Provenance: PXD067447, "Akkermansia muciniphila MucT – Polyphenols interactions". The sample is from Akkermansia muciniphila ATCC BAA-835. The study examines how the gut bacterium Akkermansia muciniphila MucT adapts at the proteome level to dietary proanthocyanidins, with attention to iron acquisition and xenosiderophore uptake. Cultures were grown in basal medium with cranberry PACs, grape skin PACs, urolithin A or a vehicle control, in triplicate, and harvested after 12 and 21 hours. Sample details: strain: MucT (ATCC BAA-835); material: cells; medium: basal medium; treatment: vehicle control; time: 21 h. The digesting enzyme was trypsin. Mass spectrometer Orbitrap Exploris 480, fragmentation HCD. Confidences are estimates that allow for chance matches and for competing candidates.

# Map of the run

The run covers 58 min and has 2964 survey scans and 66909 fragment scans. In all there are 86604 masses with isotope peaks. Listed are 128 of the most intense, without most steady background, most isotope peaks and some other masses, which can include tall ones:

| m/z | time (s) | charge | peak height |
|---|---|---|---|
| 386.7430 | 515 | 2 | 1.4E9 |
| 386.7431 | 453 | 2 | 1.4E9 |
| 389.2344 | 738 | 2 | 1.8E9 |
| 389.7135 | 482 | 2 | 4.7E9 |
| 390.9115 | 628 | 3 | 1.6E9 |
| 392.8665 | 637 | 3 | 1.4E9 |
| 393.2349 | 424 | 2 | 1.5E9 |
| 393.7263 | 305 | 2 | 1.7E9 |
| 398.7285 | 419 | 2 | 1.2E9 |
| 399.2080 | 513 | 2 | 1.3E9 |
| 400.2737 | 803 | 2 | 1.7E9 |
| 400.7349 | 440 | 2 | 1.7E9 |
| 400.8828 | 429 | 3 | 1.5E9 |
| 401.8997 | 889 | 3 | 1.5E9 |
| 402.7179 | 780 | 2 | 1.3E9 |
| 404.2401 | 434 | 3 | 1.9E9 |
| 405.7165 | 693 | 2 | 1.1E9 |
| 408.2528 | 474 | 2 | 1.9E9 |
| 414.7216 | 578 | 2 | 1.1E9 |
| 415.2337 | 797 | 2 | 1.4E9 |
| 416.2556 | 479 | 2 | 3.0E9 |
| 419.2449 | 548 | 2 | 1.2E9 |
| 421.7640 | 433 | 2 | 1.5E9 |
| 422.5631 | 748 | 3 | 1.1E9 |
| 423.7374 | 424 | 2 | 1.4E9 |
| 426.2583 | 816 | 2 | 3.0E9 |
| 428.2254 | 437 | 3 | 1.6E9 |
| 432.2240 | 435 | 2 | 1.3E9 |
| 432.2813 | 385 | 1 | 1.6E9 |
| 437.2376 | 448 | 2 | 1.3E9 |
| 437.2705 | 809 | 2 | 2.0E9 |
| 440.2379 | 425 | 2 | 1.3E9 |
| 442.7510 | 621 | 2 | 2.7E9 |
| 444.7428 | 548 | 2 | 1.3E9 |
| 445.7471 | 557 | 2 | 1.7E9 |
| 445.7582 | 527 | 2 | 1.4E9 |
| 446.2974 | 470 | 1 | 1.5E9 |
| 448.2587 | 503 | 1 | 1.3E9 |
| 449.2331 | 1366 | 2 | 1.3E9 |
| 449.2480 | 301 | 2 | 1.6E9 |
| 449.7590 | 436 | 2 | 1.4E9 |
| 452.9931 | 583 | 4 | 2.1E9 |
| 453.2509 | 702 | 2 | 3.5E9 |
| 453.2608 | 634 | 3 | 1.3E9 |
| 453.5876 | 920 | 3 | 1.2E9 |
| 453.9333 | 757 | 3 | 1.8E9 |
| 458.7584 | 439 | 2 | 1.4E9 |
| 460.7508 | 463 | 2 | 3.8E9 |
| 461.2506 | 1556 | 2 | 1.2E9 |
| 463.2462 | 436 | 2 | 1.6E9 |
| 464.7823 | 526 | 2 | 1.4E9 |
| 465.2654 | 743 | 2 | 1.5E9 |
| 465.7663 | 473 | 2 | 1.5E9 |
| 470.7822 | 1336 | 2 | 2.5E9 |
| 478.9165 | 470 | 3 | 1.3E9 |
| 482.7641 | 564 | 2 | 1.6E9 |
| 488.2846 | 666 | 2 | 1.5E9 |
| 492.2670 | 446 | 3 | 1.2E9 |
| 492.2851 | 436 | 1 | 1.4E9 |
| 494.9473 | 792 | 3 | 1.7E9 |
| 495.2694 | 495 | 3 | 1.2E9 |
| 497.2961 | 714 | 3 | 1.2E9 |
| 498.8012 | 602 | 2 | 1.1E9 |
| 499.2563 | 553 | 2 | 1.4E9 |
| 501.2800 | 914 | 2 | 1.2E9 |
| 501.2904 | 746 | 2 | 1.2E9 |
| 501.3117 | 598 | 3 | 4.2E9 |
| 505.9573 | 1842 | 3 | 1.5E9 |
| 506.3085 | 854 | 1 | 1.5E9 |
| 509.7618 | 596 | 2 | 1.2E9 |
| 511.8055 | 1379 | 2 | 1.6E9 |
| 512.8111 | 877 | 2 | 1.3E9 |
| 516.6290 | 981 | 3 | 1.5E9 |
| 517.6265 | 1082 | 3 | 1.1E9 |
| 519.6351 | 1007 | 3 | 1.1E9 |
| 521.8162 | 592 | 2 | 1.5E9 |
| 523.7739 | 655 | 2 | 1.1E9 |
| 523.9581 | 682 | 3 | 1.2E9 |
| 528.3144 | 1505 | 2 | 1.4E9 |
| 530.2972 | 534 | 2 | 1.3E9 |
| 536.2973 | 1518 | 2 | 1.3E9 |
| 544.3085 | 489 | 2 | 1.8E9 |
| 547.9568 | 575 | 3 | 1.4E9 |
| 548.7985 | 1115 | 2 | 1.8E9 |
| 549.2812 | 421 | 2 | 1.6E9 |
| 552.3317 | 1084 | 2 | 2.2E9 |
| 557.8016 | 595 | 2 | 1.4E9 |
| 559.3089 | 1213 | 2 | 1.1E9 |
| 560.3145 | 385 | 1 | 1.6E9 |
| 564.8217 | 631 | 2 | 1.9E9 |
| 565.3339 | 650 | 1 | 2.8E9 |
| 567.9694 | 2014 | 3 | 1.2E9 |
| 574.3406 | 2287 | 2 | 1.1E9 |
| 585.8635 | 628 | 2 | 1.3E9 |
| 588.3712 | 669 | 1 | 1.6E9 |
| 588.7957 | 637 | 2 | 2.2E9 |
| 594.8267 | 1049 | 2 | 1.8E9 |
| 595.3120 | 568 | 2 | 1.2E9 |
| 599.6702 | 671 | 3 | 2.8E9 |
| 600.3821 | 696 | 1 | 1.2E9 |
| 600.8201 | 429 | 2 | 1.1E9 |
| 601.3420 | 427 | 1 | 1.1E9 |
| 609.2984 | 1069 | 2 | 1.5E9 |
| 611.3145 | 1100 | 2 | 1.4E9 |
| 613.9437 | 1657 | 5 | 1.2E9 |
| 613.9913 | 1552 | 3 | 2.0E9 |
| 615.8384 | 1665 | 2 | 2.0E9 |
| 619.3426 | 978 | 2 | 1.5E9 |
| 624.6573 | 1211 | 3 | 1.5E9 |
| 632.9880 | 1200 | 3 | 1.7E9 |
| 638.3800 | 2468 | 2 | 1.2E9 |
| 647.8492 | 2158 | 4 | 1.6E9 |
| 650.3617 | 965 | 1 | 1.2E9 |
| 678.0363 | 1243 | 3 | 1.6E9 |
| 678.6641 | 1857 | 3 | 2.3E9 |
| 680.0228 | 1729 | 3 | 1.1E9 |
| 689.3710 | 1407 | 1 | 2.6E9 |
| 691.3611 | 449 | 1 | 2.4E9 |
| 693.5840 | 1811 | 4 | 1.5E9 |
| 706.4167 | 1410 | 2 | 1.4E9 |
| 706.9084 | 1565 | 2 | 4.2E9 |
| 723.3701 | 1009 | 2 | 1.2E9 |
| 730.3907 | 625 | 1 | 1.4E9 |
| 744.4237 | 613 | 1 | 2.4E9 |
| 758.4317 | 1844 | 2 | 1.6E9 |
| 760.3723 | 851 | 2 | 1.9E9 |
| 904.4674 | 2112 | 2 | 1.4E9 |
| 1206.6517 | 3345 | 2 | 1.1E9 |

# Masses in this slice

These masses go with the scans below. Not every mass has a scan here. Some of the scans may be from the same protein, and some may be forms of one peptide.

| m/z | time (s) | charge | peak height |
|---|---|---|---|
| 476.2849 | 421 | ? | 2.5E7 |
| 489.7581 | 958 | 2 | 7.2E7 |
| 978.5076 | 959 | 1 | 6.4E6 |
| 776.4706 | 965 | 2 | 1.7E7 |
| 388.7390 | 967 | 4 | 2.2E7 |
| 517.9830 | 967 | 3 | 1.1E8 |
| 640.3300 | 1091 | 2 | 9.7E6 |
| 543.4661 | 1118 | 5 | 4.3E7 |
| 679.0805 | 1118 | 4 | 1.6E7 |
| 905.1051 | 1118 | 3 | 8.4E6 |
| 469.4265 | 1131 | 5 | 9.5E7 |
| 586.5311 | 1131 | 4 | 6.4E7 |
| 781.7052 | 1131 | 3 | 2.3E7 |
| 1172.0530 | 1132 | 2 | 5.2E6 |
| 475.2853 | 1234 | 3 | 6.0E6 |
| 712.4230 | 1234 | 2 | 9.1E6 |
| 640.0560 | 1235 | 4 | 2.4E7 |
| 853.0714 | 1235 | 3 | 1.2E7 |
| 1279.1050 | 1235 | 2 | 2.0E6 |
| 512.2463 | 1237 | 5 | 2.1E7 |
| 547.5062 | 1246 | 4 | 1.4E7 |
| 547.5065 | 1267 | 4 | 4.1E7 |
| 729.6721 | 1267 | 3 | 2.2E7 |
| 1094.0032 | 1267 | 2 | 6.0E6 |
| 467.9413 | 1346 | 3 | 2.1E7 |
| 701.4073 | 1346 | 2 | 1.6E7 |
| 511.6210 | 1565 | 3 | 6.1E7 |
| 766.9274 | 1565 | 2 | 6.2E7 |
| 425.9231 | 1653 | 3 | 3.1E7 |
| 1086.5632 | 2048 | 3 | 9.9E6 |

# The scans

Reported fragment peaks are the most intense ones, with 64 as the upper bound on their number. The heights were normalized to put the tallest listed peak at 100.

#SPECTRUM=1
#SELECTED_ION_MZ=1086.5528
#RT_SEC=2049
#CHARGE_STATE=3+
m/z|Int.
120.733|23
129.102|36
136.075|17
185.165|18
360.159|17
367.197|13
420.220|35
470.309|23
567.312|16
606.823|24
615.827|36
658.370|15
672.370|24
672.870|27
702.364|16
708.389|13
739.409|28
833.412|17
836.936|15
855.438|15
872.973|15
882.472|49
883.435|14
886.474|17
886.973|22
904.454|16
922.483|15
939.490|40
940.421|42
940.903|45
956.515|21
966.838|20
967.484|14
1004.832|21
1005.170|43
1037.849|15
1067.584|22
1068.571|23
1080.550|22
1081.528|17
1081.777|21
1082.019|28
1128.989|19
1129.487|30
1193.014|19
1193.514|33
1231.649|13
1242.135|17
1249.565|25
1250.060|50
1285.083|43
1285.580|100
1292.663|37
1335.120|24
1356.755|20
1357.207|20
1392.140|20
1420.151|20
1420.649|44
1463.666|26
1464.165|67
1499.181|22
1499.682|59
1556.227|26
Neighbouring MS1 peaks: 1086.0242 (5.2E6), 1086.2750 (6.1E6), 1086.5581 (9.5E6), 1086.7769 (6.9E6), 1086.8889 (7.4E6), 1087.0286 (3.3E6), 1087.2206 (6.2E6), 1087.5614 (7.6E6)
Fragment ions: 1242.135 y22(2+), 1292.663 y23(2+) +T, 966.838 y25(3+) +WK, 360.159 b3 +IMD, 129.102 y1-18, 1080.550 p-18(3+), 136.075 immonium Y
Leading candidate: IMDWKTGKTIYERLGLEAPAHWDDNAVK, tentative, 60%

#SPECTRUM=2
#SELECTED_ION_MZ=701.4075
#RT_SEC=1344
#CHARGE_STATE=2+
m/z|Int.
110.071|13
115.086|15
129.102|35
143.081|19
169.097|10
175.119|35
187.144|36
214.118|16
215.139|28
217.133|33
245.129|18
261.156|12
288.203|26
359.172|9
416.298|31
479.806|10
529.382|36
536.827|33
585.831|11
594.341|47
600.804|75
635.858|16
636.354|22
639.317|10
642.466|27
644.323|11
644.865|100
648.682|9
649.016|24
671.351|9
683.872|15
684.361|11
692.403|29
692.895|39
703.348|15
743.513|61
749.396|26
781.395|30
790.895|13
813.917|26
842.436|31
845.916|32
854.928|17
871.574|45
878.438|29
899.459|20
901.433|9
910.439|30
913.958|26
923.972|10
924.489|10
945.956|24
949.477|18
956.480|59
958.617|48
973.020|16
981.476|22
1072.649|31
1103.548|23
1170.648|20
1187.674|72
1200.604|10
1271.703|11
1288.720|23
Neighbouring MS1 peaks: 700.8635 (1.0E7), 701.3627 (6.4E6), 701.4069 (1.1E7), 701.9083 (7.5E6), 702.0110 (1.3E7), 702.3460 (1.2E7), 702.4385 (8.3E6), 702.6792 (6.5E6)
Fragment ions: 175.119 y1 +R, 288.203 y2 +L, 416.298 y3 +K, 529.382 y4 +L, 642.466 y5 +I, 743.513 y6 +T, 871.574 y7 +Q, 479.806 y8(2+) +S, 1072.649 y9 +N, 536.827 y9(2+), 1187.674 y10 +D, 594.341 y10(2+), 1288.720 y11 +T, 644.865 y11(2+), 215.139 b2 +IT, 1170.648 y10-17, 585.831 y10-17(2+), 1271.703 y11-17, 635.858 y11-18(2+), 636.354 y11-17(2+), 187.144 a2, 692.403 p-18(2+), 692.895 p-17(2+)
Leading candidate: ITDNSQTILKLR, confident, 99%
Likely co-fragmented peptide: LSPFGGPGAEQVNK (2+, m/z 700.86): 261.156 y2, 842.436 y8, 899.459 y9, 956.480 y10, 1103.548 y11, 1200.604 y12

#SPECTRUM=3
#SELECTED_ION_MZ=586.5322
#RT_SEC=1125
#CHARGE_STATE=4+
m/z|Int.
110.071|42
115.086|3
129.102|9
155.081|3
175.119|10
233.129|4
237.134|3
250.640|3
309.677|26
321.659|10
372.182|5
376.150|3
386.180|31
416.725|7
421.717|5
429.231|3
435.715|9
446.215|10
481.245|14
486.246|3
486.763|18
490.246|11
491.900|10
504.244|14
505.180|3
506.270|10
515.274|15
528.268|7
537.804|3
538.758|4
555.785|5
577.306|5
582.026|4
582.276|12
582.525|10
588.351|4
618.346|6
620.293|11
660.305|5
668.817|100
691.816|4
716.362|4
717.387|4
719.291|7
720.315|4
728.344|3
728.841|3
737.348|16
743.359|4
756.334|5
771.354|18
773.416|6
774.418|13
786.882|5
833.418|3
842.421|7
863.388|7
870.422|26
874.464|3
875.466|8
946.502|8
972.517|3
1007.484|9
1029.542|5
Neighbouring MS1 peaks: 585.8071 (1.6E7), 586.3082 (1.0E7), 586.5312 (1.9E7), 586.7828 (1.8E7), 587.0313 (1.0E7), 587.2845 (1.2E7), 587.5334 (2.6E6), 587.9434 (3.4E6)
Fragment ions: 175.119 y1 +R, 618.346 y4 +WTR, 309.677 y4(2+), 416.725 y6(2+) +VD, 481.245 y7(2+) +E, 538.758 y8(2+) +D, 620.293 y9(2+) +Y, 668.817 y10(2+) +P, 446.215 y10(3+), 737.348 y11(2+) +H, 491.900 y11(3+), 786.882 y12(2+) +V, 528.268 b4, 321.659 b5(2+) +N, 771.354 b6 +E, 386.180 b6(2+), 870.422 b7 +V, 435.715 b7(2+), 1007.484 b8 +H, 504.244 b8(2+), 691.816 b11(2+) +PYD, 756.334 b12(2+) +E, 863.388 b14(2+) +VD, 660.305 y10-17(2+), 728.344 y11-18(2+), 728.841 y11-17(2+), 743.359 a6, 842.421 a7, 582.026 p-18(4+), 582.276 p-17(4+), 237.134 int. VH, 376.150 int. PYD, 719.291 int. PYDEVD, 110.071 immonium H, 582.525 p-17(4+)+i
Leading candidate: RFSHNEVHPYDEVDWTRR, confident, 99%

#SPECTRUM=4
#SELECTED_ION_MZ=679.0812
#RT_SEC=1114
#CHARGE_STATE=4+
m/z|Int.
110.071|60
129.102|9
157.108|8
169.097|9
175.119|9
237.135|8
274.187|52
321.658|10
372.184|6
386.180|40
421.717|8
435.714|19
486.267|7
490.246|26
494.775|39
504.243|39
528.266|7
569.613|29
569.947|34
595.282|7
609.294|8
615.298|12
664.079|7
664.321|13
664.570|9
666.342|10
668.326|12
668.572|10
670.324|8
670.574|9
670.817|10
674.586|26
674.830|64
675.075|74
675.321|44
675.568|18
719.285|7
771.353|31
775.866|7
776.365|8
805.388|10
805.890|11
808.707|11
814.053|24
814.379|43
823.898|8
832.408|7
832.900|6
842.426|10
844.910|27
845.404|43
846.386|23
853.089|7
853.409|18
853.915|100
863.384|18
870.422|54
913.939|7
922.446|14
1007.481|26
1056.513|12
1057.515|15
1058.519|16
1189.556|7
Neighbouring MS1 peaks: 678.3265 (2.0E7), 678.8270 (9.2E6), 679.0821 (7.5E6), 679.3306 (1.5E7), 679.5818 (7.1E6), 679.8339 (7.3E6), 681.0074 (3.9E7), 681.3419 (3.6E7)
Against scan 3, this peptide measures about 370.20 Da heavier. Recurring here: that scan's b6, b6(2+), b7, b7(2+), b8, b8(2+), b14(2+) and y1. Moved by the same mass, divided by the ion's charge: that scan's y4(2+) to 494.775 (y7(2+) here), y7(2+) to 666.342 (y10(2+) here), y9(2+) to 805.388 (y12(2+) here), y10(2+) to 853.915 (y13(2+) here), y10(3+) to 569.613 (y13(3+) here).
Fragment ions: 175.119 y1 +R, 274.187 y2 +V, 494.775 y7(2+), 666.342 y10(2+) +EVD, 805.388 y12(2+) +YD, 853.915 y13(2+) +P, 569.613 y13(3+), 922.446 y14(2+) +H, 615.298 y14(3+), 528.266 b4, 321.658 b5(2+) +N, 771.353 b6 +E, 386.180 b6(2+), 870.422 b7 +V, 435.714 b7(2+), 1007.481 b8 +H, 504.243 b8(2+), 863.384 b14(2+), 157.108 y1-18, 372.184 y3-17, 486.267 y7-17(2+), 844.910 y13-18(2+), 845.404 y13-17(2+), 913.939 y14-17(2+), 842.426 a7, 674.830 p-17(4+), 237.135 int. VH, 719.285 int. PYDEVD, 110.071 immonium H, 569.947 y13(3+)+i, 675.075 p-17(4+)+i, 675.321 p-17(4+)+2i, 675.568 p-17(4+)+3i, 805.890 y12(2+)+i
Leading candidate: RFSHNEVHPYDEVDWTRRDVR, confident, 99%

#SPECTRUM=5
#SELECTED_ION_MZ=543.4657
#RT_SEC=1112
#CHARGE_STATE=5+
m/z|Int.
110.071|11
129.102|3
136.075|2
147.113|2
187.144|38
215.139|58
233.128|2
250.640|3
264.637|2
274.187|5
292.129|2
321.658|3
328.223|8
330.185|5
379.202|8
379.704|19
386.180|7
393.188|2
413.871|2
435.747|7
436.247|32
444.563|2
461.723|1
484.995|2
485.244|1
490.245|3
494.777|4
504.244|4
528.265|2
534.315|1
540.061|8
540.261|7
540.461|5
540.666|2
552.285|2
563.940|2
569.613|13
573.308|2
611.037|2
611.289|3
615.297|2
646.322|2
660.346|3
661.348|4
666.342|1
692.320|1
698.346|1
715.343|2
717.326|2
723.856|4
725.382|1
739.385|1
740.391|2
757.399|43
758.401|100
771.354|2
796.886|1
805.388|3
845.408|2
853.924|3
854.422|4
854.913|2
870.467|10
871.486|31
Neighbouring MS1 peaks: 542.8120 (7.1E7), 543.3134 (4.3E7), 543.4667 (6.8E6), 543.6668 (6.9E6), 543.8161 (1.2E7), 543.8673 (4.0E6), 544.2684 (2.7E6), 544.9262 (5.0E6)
Same neutral mass as scan 4, in a different charge state and at about the same time. The peaks in common include that scan's b8(2+), y2, y7(2+), y10(2+), y12(2+), y13(2+), y13(3+) and y14(3+).
Fragment ions: 274.187 y2 +VR, 494.777 y7(2+), 330.185 y7(3+), 552.285 y8(2+) +D, 666.342 y10(2+) +EV, 444.563 y10(3+), 723.856 y11(2+) +D, 805.388 y12(2+) +Y, 853.924 y13(2+) +P, 569.613 y13(3+), 615.297 y14(3+) +H, 528.265 b4, 264.637 b4(2+), 321.658 b5(2+) +N, 771.354 b6 +E, 386.180 b6(2+), 504.244 b8(2+) +VH, 715.343 y11-17(2+), 845.408 y13-17(2+), 540.061 p-17(5+), 110.071 immonium H, 136.075 immonium Y, 540.261 p-17(5+)+i, 540.461 p-17(5+)+2i, 540.666 p-17(5+)+3i, 854.422 y13(2+)+i
Leading candidate: RFSHNEVHPYDEVDWTRRDVR, confident, 99%

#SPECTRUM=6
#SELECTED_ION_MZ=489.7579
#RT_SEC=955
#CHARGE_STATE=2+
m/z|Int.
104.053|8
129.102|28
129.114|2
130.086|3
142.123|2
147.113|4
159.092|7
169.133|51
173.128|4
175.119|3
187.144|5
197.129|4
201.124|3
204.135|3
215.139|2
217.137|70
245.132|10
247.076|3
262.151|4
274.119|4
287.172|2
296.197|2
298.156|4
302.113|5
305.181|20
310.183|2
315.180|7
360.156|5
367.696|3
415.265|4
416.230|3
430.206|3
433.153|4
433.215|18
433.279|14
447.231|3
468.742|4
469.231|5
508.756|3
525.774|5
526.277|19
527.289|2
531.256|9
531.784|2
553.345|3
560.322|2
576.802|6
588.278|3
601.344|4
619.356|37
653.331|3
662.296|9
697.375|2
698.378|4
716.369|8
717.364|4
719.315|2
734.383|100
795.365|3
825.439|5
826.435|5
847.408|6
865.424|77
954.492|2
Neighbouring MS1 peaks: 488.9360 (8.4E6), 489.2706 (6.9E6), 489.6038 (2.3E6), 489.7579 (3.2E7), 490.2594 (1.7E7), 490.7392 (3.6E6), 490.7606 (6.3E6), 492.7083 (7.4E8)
Fragment ions: 147.113 y1 +K, 204.135 y2 +G, 305.181 y3 +T, 433.279 y4 +K, 619.356 y5 +W, 310.183 y5(2+), 734.383 y6 +D, 367.696 y6(2+), 865.424 y7 +M, 433.215 y7(2+), 245.132 b2 +IM, 360.156 b3 +D, 129.102 y1-18, 130.086 y1-17, 287.172 y3-18, 415.265 y4-18, 601.344 y5-18, 716.369 y6-18, 717.364 y6-17, 847.408 y7-18, 217.137 a2, 247.076 int. MD, 274.119 int. DW-28, 302.113 int. DW, 315.180 int. WK, 416.230 int. WKT, 430.206 int. DWK, 433.153 int. MDW, 531.256 int. DWKT, 104.053 immonium M, 159.092 immonium W
Leading candidate: IMDWKTGK, confident, 99%

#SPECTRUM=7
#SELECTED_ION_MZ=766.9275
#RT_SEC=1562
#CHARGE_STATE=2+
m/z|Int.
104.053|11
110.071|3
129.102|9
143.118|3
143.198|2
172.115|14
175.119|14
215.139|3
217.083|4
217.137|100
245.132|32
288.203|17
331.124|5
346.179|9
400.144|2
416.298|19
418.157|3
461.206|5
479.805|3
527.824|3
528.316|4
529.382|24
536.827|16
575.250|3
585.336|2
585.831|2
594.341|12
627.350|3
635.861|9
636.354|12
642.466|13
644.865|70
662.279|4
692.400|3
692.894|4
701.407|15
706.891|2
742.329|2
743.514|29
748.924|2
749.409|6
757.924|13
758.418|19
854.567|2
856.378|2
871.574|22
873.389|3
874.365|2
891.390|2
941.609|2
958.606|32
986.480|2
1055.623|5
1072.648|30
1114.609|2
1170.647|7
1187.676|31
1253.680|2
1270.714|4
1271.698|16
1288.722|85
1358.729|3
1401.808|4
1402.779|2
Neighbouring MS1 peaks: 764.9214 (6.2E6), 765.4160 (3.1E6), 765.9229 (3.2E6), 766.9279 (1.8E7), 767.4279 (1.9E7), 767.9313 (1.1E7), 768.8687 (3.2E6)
Against scan 2, the neutral mass is about 131.04 Da heavier. Recurring here: that scan's y7, y8(2+), y9, y9(2+), y10, y10(2+), y11 and y11(2+). Moved by the same mass: that scan's b2 to 346.179 (b3 here).
Fragment ions: 175.119 y1 +R, 288.203 y2 +L, 416.298 y3 +K, 529.382 y4 +L, 642.466 y5 +I, 743.514 y6 +T, 871.574 y7 +Q, 958.606 y8 +S, 479.805 y8(2+), 1072.648 y9 +N, 536.827 y9(2+), 1187.676 y10 +D, 594.341 y10(2+), 1288.722 y11 +T, 644.865 y11(2+), 1401.808 y12 +I, 701.407 y12(2+), 245.132 b2 +MI, 346.179 b3 +T, 461.206 b4 +D, 575.250 b5 +N, 662.279 b6 +S, 891.390 b8 +QT, 1358.729 b12, 1055.623 y9-17, 527.824 y9-18(2+), 528.316 y9-17(2+), 1170.647 y10-17, 585.336 y10-18(2+), 585.831 y10-17(2+), 1270.714 y11-18, 1271.698 y11-17, 635.861 y11-18(2+), 636.354 y11-17(2+), 692.400 y12-18(2+), 692.894 y12-17(2+), 874.365 b8-17, 217.137 a2, 757.924 p-18(2+), 758.418 p-17(2+), 215.139 int. IT, 217.083 int. TD, 331.124 int. TDN, 418.157 int. TDNS, 104.053 immonium M
Leading candidate: MITDNSQTILKLR, confident, 99%

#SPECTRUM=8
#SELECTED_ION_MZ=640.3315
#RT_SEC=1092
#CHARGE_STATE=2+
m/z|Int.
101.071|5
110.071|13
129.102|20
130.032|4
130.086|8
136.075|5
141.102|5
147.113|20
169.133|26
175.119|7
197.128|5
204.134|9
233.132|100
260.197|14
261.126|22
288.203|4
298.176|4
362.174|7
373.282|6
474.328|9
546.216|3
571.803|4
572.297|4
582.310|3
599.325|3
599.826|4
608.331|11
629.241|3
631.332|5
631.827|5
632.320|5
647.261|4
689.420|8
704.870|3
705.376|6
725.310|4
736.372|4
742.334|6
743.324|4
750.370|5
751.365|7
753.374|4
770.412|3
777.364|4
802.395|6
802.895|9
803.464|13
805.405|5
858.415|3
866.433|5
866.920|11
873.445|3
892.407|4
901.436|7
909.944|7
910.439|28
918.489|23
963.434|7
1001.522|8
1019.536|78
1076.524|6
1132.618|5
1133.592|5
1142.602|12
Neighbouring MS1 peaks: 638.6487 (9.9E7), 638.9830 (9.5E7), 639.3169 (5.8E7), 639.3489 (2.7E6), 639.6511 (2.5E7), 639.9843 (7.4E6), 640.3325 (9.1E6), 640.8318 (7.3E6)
Fragment ions: 147.113 y1 +K, 260.197 y2 +L, 373.282 y3 +I, 474.328 y4 +T, 689.420 y6 +SQ, 803.464 y7 +N, 918.489 y8 +D, 1019.536 y9 +T, 1132.618 y10 +I, 261.126 b2 +M[Oxidation]I, 362.174 b3 +T, 129.102 y1-18, 130.086 y1-17, 1001.522 y9-18, 197.128 b2-64, 298.176 b3-64, 742.334 b7-64, 233.132 a2, 608.331 p-64(2+), 631.332 p-18(2+), 101.071 immonium Q
Leading candidate: M[Oxidation]ITDNSQTILK, confident, 99%

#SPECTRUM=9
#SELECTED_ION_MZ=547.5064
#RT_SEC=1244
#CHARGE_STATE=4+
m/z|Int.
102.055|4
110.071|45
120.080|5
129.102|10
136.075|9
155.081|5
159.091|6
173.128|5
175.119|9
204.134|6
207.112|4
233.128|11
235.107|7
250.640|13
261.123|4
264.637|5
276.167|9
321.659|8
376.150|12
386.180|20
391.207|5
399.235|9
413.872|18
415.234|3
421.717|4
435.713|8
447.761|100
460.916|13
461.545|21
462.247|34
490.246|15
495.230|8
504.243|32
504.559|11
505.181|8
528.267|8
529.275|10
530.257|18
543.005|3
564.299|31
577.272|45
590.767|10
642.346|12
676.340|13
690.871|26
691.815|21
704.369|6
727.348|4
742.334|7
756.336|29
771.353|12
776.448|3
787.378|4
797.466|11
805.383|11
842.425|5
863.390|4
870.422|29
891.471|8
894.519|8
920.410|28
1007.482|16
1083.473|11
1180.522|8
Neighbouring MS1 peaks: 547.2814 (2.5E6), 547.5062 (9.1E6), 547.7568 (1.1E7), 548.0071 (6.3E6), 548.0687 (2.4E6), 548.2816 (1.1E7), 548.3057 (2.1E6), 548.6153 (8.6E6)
Compared with scan 3, the neutral mass is about 156.10 Da lighter. Recurring here: that scan's b7, b7(2+), b8, b8(2+), b11(2+), b12(2+), b14(2+) and y1. Shifted by that mass, divided by the ion's charge: scan 3's y4 to 462.247 (y3 here), y10(2+) to 590.767 (y9(2+) here).
Fragment ions: 175.119 y1 +R, 276.167 y2 +T, 462.247 y3 +W, 577.272 y4 +D, 676.340 y5 +V, 805.383 y6 +E, 920.410 y7 +D, 1083.473 y8 +Y, 1180.522 y9 +P, 590.767 y9(2+), 391.207 b3 +RFS, 528.267 b4 +H, 264.637 b4(2+), 321.659 b5(2+) +N, 771.353 b6 +E, 386.180 b6(2+), 870.422 b7 +V, 435.713 b7(2+), 1007.482 b8 +H, 504.243 b8(2+), 691.815 b11(2+) +PYD, 461.545 b11(3+), 756.336 b12(2+) +E, 504.559 b12(3+), 863.390 b14(2+) +VD, 787.378 y6-18, 842.425 a7, 543.005 p-18(4+), 207.112 int. FS-28, 233.128 int. PY-28, 235.107 int. FS, 261.123 int. PY, 376.150 int. PYD, 102.055 immonium E, 110.071 immonium H, 120.080 immonium F, 136.075 immonium Y, 159.091 immonium W
Leading candidate: RFSHNEVHPYDEVDWTR, confident, 99%

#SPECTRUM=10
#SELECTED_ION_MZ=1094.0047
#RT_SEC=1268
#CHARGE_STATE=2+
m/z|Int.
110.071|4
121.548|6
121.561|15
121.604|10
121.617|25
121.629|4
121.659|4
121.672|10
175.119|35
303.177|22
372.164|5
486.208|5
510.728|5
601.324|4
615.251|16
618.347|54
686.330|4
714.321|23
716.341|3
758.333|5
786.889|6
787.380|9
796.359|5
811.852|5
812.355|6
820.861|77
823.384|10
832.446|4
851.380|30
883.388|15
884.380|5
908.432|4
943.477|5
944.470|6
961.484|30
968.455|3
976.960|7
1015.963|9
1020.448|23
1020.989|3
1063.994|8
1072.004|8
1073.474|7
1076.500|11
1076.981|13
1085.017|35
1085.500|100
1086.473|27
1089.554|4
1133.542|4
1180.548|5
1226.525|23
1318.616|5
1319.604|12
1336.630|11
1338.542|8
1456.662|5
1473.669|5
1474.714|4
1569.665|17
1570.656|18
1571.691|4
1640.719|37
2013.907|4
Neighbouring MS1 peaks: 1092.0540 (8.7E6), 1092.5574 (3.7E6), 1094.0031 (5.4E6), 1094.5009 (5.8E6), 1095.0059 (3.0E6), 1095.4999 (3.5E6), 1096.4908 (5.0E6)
Relative to scan 3, the neutral mass is about 156.10 Da lighter. The peaks in common include scan 3's y1, y4 and y12(2+). Moved by the same mass: that scan's b4 to 372.164 (b3 here), b6 to 615.251 (b5 here), b7 to 714.321 (b6 here), b8 to 851.380 (b7 here).
Fragment ions: 175.119 y1 +R, 618.347 y4 +WTR, 832.446 y6 +VD, 961.484 y7 +E, 1076.500 y8 +D, 1336.630 y10 +PY, 1473.669 y11 +H, 786.889 y12(2+) +V, 908.432 y14(2+) +NE, 976.960 y15(2+) +H, 372.164 b3 +FSH, 486.208 b4 +N, 615.251 b5 +E, 714.321 b6 +V, 851.380 b7 +H, 1226.525 b10 +PYD, 1569.665 b13 +EVD, 601.324 y4-17, 716.341 y5-17, 943.477 y7-18, 944.470 y7-17, 1318.616 y10-18, 1319.604 y10-17, 1456.662 y11-17, 1338.542 b11-17, 686.330 a6, 823.384 a7, 1085.500 p-17(2+), 110.071 immonium H, 1570.656 b13+i
Leading candidate: FSHNEVHPYDEVDWTRR, confident, 99%

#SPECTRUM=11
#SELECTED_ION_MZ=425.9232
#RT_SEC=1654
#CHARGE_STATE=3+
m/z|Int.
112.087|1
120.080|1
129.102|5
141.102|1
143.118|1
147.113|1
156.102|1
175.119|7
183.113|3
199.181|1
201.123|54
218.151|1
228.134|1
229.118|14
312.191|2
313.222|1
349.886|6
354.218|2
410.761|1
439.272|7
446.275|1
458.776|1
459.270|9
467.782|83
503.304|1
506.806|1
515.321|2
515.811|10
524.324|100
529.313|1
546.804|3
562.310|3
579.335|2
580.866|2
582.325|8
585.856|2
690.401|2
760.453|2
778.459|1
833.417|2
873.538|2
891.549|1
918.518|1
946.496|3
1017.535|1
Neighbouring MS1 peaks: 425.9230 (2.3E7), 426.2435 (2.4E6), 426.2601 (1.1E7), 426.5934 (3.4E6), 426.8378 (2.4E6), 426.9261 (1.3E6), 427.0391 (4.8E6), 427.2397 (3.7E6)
Fragment ions: 175.119 y1 +R, 579.335 y4 +FTR, 354.218 y5(2+) +K, 410.761 y6(2+) +L, 439.272 y7(2+) +G, 467.782 y8(2+) +G, 312.191 y8(3+), 524.324 y9(2+) +L, 349.886 y9(3+), 580.866 y10(2+) +L, 229.118 b2 +DL, 562.310 y4-17, 690.401 y5-17, 458.776 y8-18(2+), 459.270 y8-17(2+), 515.321 y9-18(2+), 515.811 y9-17(2+), 201.123 a2, 228.134 int. LGG, 446.275 int. GLKF, 112.087 immonium R-17, 120.080 immonium F
Leading candidate: DLLGGLKFTRR, confident, 99%

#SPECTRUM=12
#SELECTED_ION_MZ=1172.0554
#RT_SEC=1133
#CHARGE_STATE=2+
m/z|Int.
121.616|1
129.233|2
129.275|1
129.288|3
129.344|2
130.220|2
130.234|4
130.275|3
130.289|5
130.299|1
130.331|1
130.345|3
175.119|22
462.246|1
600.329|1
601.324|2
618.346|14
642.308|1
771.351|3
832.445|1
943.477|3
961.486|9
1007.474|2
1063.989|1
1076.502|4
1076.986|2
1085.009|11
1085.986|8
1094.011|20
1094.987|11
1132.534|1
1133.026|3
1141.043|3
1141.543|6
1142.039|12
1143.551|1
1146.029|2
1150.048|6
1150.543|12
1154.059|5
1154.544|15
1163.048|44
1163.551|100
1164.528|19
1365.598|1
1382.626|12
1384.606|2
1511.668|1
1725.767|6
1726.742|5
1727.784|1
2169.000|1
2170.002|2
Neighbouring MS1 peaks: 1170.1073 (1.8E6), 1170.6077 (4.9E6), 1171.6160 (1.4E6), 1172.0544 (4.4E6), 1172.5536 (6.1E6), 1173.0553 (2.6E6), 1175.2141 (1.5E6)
Same neutral mass as scan 3, at another charge and at about the same time. Recurring here: scan 3's b6, b8, y1 and y4.
Fragment ions: 175.119 y1 +R, 618.346 y4 +WTR, 832.445 y6 +VD, 961.486 y7 +E, 1076.502 y8 +D, 1094.011 y17(2+), 642.308 b5, 771.351 b6 +E, 1007.474 b8 +VH, 1382.626 b11 +PYD, 1511.668 b12 +E, 1725.767 b14 +VD, 2169.000 b17 +WTR, 1085.009 b17(2+), 600.329 y4-18, 601.324 y4-17, 943.477 y7-18, 2170.002 y17-17, 1365.598 b11-17, 1163.048 p-18(2+), 1163.551 p-17(2+)
Leading candidate: RFSHNEVHPYDEVDWTRR, confident, 99%

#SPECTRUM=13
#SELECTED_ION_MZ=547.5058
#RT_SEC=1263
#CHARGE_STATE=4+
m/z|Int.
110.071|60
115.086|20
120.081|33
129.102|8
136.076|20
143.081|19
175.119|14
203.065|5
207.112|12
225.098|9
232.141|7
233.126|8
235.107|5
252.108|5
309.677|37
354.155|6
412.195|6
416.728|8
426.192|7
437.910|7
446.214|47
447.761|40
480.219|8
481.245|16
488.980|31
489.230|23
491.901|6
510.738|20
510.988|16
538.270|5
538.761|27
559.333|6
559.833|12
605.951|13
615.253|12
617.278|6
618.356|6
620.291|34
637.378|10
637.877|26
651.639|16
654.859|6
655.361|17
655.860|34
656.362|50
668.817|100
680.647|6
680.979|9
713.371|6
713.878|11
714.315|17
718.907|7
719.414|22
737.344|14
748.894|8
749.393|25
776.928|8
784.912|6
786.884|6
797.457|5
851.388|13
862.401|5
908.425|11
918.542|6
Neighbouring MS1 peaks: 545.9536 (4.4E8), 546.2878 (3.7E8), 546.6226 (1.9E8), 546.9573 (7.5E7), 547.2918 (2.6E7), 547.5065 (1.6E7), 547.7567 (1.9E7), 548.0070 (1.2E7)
The same neutral mass as scan 10, in a different charge state and at about the same time. The peaks in common include that scan's b5, b6, b7, y1, y12(2+) and y14(2+).
Fragment ions: 175.119 y1 +R, 309.677 y4(2+) +WTR, 416.728 y6(2+) +VD, 481.245 y7(2+) +E, 538.761 y8(2+) +D, 620.291 y9(2+) +Y, 668.817 y10(2+) +P, 446.214 y10(3+), 737.344 y11(2+) +H, 491.901 y11(3+), 786.884 y12(2+) +V, 908.425 y14(2+) +NE, 605.951 y14(3+), 651.639 y15(3+) +H, 488.980 y15(4+), 680.647 y16(3+) +S, 510.738 y16(4+), 235.107 b2 +FS, 615.253 b5 +HNE, 714.315 b6 +V, 851.388 b7 +H, 426.192 b7(2+), 354.155 b3-18, 207.112 a2, 225.098 int. SH, 252.108 int. HN, 480.219 int. HNEV, 110.071 immonium H, 120.081 immonium F, 136.076 immonium Y, 489.230 y15(4+)+i, 510.988 y16(4+)+i, 680.979 y16(3+)+i
Leading candidate: FSHNEVHPYDEVDWTRR, confident, 99%

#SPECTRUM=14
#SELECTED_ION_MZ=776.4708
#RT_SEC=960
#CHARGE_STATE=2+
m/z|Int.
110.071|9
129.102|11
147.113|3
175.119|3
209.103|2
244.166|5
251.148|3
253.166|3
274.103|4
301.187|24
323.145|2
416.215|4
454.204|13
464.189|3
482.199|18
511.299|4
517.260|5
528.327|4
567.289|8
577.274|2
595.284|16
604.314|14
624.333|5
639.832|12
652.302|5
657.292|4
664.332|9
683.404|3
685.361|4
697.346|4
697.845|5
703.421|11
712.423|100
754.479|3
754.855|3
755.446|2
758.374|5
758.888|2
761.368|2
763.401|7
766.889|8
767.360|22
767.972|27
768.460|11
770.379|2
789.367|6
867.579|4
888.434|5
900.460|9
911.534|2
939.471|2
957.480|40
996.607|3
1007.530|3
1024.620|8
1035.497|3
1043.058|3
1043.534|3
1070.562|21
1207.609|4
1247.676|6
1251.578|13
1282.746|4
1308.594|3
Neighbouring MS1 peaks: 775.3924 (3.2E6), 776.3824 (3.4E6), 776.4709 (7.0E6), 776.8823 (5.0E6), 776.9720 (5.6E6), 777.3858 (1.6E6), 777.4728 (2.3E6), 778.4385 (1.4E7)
Fragment ions: 147.113 y1 +K, 528.327 y4 +PQR, 754.479 y6 +IL, 867.579 y7 +I, 996.607 y8 +E, 1282.746 y11 +TGQ, 685.361 b6, 911.534 b8 +II, 1024.620 b9 +L, 703.421 b12(2+) +PQR, 129.102 y1-18, 511.299 y4-17, 253.166 b2-17
Leading candidate: LRTGQEIILPQRK, fairly confident, 90%
Likely co-fragmented peptide: TGDAHLGHVFTDGPK (2+, m/z 776.38): 244.166 y2, 274.103 b3, 301.187 y3, 416.215 y4, 482.199 b5, 517.260 y5, 595.284 b6, 652.302 b7, 664.332 y6, 763.401 y7, 789.367 b8, 888.434 b9, 900.460 y8, 957.480 y9, 1035.497 b10, 1070.562 y10, 1251.578 b12, 1308.594 b13

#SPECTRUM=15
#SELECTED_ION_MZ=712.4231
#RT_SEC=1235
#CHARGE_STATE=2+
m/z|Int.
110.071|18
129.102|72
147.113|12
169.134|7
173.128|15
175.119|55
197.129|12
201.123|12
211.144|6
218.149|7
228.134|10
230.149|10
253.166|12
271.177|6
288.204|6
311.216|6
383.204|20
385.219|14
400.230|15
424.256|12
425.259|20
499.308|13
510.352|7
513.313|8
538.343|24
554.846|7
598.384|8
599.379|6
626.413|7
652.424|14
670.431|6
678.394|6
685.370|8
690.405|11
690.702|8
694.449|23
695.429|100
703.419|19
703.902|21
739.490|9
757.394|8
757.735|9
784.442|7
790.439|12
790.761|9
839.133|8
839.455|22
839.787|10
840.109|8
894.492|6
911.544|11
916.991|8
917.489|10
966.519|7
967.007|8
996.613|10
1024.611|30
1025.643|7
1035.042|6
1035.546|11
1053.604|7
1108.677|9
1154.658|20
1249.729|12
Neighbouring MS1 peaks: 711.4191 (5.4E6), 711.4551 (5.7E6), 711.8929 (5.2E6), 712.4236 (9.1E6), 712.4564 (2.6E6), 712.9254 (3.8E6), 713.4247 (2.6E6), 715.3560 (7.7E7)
Against scan 14, the neutral mass is about 128.10 Da lighter. Recurring here: that scan's b6, b8 and b9. Moved by the same mass: that scan's y4 to 400.230 (y3 here), y7 to 739.490 (y6 here), y11 to 1154.658 (y10 here).
Fragment ions: 175.119 y1 +R, 400.230 y3 +PQ, 513.313 y4 +L, 739.490 y6 +II, 1053.604 y9 +GQE, 1154.658 y10 +T, 685.370 b6, 911.544 b8 +II, 1024.611 b9 +L, 1249.729 b11 +PQ, 383.204 y3-17, 253.166 b2-17, 894.492 b8-17, 703.419 p-18(2+), 703.902 p-17(2+)
Leading candidate: LRTGQEIILPQR, confident, 99%

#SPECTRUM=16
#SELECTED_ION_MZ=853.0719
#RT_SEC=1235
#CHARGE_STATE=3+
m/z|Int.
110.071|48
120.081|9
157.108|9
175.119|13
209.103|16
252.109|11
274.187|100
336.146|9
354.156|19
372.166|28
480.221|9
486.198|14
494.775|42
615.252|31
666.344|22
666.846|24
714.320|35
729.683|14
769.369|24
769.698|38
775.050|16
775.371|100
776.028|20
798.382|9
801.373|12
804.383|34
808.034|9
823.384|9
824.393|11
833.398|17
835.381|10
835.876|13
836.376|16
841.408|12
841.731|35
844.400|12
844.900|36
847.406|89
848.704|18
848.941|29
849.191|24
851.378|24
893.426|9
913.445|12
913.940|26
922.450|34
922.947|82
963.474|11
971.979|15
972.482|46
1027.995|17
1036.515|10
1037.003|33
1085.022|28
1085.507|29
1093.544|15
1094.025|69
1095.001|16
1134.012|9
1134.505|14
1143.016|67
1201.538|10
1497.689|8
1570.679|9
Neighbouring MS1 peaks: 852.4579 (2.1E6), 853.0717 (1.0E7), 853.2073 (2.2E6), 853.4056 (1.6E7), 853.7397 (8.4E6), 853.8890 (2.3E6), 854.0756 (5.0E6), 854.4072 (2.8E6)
Relative to scan 5, the neutral mass is about 156.10 Da lighter. The peaks in common include that scan's y2, y7(2+) and y10(2+). Moved by the same mass: that scan's b4 to 372.166 (b3 here), b6 to 615.252 (b5 here).
Fragment ions: 175.119 y1 +R, 274.187 y2 +V, 494.775 y7(2+), 666.344 y10(2+) +EVD, 922.450 y14(2+), 971.979 y15(2+) +V, 372.166 b3 +FSH, 615.252 b5 +NE, 714.320 b6 +V, 851.378 b7 +H, 157.108 y1-18, 913.445 y14-18(2+), 913.940 y14-17(2+), 963.474 y15-17(2+), 1027.995 y16-17(2+), 354.156 b3-18, 823.384 a7, 252.109 int. HN, 480.221 int. HNEV, 110.071 immonium H, 120.081 immonium F, 666.846 y10(2+)+i
Leading candidate: FSHNEVHPYDEVDWTRRDVR, fairly confident, 90%

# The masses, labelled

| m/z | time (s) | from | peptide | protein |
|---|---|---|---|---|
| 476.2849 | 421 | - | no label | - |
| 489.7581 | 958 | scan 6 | IMDWKTGK | Vitamin B12-dependent ribonucleotide reductase (B2UNR7) |
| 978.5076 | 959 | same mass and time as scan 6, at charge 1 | IMDWKTGK | Vitamin B12-dependent ribonucleotide reductase (B2UNR7) |
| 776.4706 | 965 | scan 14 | LRTGQEIILPQRK | Vitamin B12-dependent ribonucleotide reductase (B2UNR7) |
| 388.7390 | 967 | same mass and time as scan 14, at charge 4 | LRTGQEIILPQRK | Vitamin B12-dependent ribonucleotide reductase (B2UNR7) |
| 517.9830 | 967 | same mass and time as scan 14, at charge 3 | LRTGQEIILPQRK | Vitamin B12-dependent ribonucleotide reductase (B2UNR7) |
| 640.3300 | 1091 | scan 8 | M[Oxidation]ITDNSQTILK | Vitamin B12-dependent ribonucleotide reductase (B2UNR7) |
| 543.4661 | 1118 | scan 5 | RFSHNEVHPYDEVDWTRRDVR | Vitamin B12-dependent ribonucleotide reductase (B2UNR7) |
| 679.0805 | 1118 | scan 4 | RFSHNEVHPYDEVDWTRRDVR | Vitamin B12-dependent ribonucleotide reductase (B2UNR7) |
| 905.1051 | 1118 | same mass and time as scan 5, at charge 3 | RFSHNEVHPYDEVDWTRRDVR | Vitamin B12-dependent ribonucleotide reductase (B2UNR7) |
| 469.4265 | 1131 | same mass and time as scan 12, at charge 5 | RFSHNEVHPYDEVDWTRR | Vitamin B12-dependent ribonucleotide reductase (B2UNR7) |
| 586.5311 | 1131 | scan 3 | RFSHNEVHPYDEVDWTRR | Vitamin B12-dependent ribonucleotide reductase (B2UNR7) |
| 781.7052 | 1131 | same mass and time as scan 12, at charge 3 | RFSHNEVHPYDEVDWTRR | Vitamin B12-dependent ribonucleotide reductase (B2UNR7) |
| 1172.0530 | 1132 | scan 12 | RFSHNEVHPYDEVDWTRR | Vitamin B12-dependent ribonucleotide reductase (B2UNR7) |
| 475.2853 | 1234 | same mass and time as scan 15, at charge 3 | LRTGQEIILPQR | Vitamin B12-dependent ribonucleotide reductase (B2UNR7) |
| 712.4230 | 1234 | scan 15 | LRTGQEIILPQR | Vitamin B12-dependent ribonucleotide reductase (B2UNR7) |
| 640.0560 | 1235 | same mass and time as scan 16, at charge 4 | FSHNEVHPYDEVDWTRRDVR | Vitamin B12-dependent ribonucleotide reductase (B2UNR7) |
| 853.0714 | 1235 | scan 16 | FSHNEVHPYDEVDWTRRDVR | Vitamin B12-dependent ribonucleotide reductase (B2UNR7) |
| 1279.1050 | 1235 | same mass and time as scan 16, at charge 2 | FSHNEVHPYDEVDWTRRDVR | Vitamin B12-dependent ribonucleotide reductase (B2UNR7) |
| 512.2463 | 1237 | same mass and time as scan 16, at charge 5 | FSHNEVHPYDEVDWTRRDVR | Vitamin B12-dependent ribonucleotide reductase (B2UNR7) |
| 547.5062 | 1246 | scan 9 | RFSHNEVHPYDEVDWTR | Vitamin B12-dependent ribonucleotide reductase (B2UNR7) |
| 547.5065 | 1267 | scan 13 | FSHNEVHPYDEVDWTRR | Vitamin B12-dependent ribonucleotide reductase (B2UNR7) |
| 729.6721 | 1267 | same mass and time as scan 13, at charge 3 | FSHNEVHPYDEVDWTRR | Vitamin B12-dependent ribonucleotide reductase (B2UNR7) |
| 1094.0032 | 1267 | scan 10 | FSHNEVHPYDEVDWTRR | Vitamin B12-dependent ribonucleotide reductase (B2UNR7) |
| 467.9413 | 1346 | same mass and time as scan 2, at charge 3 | ITDNSQTILKLR | Vitamin B12-dependent ribonucleotide reductase (B2UNR7) |
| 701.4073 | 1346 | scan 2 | ITDNSQTILKLR | Vitamin B12-dependent ribonucleotide reductase (B2UNR7) |
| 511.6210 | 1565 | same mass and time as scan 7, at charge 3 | MITDNSQTILKLR | Vitamin B12-dependent ribonucleotide reductase (B2UNR7) |
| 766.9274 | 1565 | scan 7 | MITDNSQTILKLR | Vitamin B12-dependent ribonucleotide reductase (B2UNR7) |
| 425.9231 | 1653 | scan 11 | DLLGGLKFTRR | Vitamin B12-dependent ribonucleotide reductase (B2UNR7) |
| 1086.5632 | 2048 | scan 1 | IMDWKTGKTIYERLGLEAPAHWDDNAVK (uncertain) | Vitamin B12-dependent ribonucleotide reductase (B2UNR7), if the peptide is right |

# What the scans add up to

- Scans 2, 3, 4, 5, 6, 7, 8, 9, 10, 11, 12, 13, 14, 15 and 16: 12 peptides of Vitamin B12-dependent ribonucleotide reductase (Amuc_1970, B2UNR7). These scans cover residues 1-63 of its 1180 residues. Scan 1 may belong here too.